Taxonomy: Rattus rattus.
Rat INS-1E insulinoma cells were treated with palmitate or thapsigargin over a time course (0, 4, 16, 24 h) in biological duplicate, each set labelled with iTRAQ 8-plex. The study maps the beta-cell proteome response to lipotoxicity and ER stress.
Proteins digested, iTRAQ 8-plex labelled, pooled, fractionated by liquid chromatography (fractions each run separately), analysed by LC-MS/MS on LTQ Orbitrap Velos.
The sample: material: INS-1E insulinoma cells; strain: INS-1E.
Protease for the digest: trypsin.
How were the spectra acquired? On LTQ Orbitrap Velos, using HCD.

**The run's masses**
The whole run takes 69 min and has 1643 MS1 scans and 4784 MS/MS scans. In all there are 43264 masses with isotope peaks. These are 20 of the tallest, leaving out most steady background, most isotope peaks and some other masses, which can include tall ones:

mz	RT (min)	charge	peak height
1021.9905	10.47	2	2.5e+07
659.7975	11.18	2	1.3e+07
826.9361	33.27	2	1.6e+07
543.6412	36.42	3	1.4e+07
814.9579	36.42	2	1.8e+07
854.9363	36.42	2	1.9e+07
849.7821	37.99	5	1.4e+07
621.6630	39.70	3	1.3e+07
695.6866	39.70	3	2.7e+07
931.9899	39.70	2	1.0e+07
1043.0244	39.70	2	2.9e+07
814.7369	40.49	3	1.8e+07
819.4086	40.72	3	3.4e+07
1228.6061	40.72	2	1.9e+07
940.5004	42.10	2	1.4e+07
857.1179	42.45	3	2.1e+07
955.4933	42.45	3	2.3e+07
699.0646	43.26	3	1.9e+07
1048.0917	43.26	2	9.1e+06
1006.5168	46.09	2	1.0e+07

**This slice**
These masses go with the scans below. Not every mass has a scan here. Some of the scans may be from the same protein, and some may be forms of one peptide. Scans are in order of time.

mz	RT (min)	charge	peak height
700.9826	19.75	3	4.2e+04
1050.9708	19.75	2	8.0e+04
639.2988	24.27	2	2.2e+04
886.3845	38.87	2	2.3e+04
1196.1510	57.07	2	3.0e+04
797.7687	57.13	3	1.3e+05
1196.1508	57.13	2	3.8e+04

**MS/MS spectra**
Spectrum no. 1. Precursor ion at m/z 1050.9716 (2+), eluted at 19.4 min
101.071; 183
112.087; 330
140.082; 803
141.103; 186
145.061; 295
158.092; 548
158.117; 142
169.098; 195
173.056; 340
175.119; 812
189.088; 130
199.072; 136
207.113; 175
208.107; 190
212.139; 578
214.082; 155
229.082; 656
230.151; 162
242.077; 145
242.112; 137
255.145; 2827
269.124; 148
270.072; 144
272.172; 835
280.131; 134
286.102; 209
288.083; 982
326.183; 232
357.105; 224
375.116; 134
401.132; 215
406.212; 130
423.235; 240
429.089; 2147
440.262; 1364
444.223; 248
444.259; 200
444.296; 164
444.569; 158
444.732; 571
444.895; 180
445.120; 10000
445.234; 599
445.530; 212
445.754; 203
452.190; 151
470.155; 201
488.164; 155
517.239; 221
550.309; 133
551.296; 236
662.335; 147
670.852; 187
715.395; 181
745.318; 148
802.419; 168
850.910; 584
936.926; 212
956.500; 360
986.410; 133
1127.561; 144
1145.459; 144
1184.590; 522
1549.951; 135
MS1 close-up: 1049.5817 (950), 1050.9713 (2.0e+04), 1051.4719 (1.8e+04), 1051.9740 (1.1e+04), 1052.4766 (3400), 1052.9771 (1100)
Peptide call: (+42.01)-ADGDSGSERGGGGPGSFQPAPR - almost certain
Source protein: Transcriptional regulator protein Pur-beta (Purb, Q68A21, Rattus norvegicus)
Identified fragments:
- y2-17, 255.145
- y4, 440.262
- internal DGD, 288.083
- y2, 272.172
- y1, 175.119
- b2, 229.082
- y18^2, 850.910
- y1-17, 158.092
- y13, 1184.590
- y9, 956.500
- imm. R-17, 112.087
- internal FQPA, 444.223
- y4-17, 423.235
- y5-17, 551.296
- y3-17, 326.183
- internal PGSFQ, 517.239
- b4, 401.132
- y20^2, 936.926
- b3, 286.102
- b5-18, 470.155
- y14^2, 670.852
- imm. Q, 101.071
- y6, 715.395
- y7, 802.419
- b5, 488.164
- internal GGGP, 269.124
- y14-17^2, 662.335
- y12, 1127.561
- b13, 1145.459
- internal PGS, 242.112
- internal DGDS, 375.116

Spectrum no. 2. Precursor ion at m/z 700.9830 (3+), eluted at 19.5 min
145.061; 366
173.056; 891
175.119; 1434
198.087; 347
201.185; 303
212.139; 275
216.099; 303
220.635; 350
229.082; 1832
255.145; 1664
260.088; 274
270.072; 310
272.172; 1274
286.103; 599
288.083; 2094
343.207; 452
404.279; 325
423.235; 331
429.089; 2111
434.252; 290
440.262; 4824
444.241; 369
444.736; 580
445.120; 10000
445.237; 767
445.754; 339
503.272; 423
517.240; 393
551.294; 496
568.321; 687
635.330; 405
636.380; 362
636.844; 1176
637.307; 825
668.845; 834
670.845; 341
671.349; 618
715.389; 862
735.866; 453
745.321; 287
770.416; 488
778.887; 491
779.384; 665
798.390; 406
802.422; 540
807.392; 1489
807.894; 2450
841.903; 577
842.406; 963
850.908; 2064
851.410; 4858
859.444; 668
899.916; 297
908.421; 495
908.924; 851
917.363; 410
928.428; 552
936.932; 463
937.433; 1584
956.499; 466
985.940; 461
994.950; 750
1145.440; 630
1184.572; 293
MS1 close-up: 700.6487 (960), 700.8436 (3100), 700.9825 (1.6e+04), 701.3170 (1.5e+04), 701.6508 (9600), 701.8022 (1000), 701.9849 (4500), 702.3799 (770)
The same neutral mass as scan 1, in a different charge state and at about the same time. Shared peaks include that scan's y4, y6, y7, y9, y13, y14^2, y18^2 and y20^2.
Peptide call: (+42.01)-ADGDSGSERGGGGPGSFQPAPR - almost certain
Source protein: Transcriptional regulator protein Pur-beta (Purb, Q68A21, Rattus norvegicus)
Identified fragments:
- y4, 440.262
- y17^2 M+1, 807.894
- internal DGD, 288.083
- y18^2, 850.908
- b2, 229.082
- y2-17, 255.145
- y17^2, 807.392
- y1, 175.119
- y2, 272.172
- y18-18^2 M+1, 842.406
- internal DG, 173.056
- y6, 715.389
- y19^2 M+1, 908.924
- y5, 568.321
- y8, 859.444
- y16^2 M+1, 779.384
- b13, 1145.440
- b3, 286.103
- y18-18^2, 841.903
- y20-17^2, 928.428
- y7, 802.422
- y5-17, 551.294
- y19^2, 908.421
- y16^2, 778.887
- y9, 956.499
- y20^2, 936.932
- y21-17^2, 985.940
- y3, 343.207
- b9, 917.363
- y17-18^2, 798.390
- internal PGSFQ, 517.240
- internal SG, 145.061
- y4^2, 220.635
- y14^2, 670.845
- y4-17, 423.235
- y19-17^2, 899.916
- y13, 1184.572
- internal GDS, 260.088

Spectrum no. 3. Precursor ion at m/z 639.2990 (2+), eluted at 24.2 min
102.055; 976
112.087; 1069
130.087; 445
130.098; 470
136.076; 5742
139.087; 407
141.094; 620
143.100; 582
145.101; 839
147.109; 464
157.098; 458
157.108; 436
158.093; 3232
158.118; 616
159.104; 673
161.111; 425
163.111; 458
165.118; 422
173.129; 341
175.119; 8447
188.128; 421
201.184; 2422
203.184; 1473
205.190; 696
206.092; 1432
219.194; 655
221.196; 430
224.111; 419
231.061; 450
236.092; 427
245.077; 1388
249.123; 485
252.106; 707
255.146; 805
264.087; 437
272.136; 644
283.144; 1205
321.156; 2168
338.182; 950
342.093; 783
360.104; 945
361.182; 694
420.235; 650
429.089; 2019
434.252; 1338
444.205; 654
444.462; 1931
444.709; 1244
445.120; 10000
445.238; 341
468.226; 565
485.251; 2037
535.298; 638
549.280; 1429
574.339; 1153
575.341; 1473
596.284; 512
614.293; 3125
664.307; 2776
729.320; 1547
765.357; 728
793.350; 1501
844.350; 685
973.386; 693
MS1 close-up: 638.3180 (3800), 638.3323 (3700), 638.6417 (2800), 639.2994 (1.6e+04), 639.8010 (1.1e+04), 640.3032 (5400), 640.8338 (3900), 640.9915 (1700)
Peptide call: (+304.21)-EDDEFYR - almost certain
Source protein: Beta-1,4-galactosyltransferase (B4galt7, A0A0G2K4C0, Rattus norvegicus)
Identified fragments:
- y1, 175.119
- imm. Y, 136.076
- y1-17, 158.093
- y4, 614.293
- b3, 664.307
- y2-17, 321.156
- y3, 485.251
- y5, 729.320
- b4, 793.350
- b2, 549.280
- internal DE, 245.077
- b1, 434.252
- imm. R-17, 112.087
- imm. E, 102.055
- y2, 338.182
- internal DDE, 360.104
- internal DDE-18, 342.093
- a4, 765.357
- y6, 844.350
- y3-17, 468.226
- y4-18, 596.284
- internal DD, 231.061
- y1-18, 157.108

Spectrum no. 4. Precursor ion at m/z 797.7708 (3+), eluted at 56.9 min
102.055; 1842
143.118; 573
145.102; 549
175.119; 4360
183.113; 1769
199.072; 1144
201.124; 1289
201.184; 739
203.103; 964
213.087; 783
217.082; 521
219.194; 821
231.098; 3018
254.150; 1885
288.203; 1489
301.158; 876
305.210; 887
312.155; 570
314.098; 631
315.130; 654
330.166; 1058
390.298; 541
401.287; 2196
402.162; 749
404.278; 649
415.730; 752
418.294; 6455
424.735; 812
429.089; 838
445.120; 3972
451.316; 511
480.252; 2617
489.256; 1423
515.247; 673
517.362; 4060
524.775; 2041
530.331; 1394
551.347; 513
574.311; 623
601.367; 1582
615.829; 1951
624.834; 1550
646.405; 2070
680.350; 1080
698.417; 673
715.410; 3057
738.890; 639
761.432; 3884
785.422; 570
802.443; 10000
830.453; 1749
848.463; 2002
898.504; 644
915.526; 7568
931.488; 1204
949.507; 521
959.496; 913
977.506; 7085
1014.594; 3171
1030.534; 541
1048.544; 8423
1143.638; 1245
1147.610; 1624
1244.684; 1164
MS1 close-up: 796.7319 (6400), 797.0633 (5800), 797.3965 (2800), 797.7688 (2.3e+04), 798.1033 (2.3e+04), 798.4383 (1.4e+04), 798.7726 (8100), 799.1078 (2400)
Peptide call: (+304.21)-IVEDSEAVTEVLSNAELLR - almost certain
Source protein: 26S proteasome non-ATPase regulatory subunit 5 (Psmd5, G3V8G2, Rattus norvegicus)
Identified fragments:
- y7, 802.443
- b7, 1048.544
- y8, 915.526
- b6, 977.506
- b1, 418.294
- y1, 175.119
- b2, 517.362
- b4, 761.432
- y9, 1014.594
- y6, 715.410
- internal TE, 231.098
- y3, 401.287
- b3, 646.405
- b5, 848.463
- imm. E, 102.055
- internal VT-18, 183.113
- b5-18, 830.453
- b8, 1147.610
- y5, 601.367
- y2, 288.203
- y4, 530.331
- internal VT, 201.124
- y10, 1143.638
- y11, 1244.684
- internal SE-18, 199.072
- internal VTE, 330.166
- internal TE-28, 203.103
- b6-18, 959.496
- tag ion, 305.210
- internal TE-18, 213.087
- internal SNAE, 402.162
- internal NAE, 315.130
- y8-17, 898.504
- y7-17, 785.422
- internal VTE-18, 312.155
- a1, 390.298
- b7-18, 1030.534
- a6, 949.507
- internal SE, 217.082

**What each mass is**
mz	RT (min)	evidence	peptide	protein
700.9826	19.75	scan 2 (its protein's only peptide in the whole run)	(+42.01)-ADGDSGSERGGGGPGSFQPAPR	Purb (rests on one peptide)
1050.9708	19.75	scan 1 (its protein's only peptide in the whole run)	(+42.01)-ADGDSGSERGGGGPGSFQPAPR	Purb (rests on one peptide)
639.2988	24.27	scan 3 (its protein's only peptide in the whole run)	(+304.21)-EDDEFYR	B4galt7 (rests on one peptide)
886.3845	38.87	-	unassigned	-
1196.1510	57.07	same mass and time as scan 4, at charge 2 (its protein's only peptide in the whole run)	(+304.21)-IVEDSEAVTEVLSNAELLR	Psmd5 (rests on one peptide)
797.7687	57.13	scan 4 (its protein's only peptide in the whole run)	(+304.21)-IVEDSEAVTEVLSNAELLR	Psmd5 (rests on one peptide)
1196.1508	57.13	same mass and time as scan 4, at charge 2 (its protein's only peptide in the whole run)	(+304.21)-IVEDSEAVTEVLSNAELLR	Psmd5 (rests on one peptide)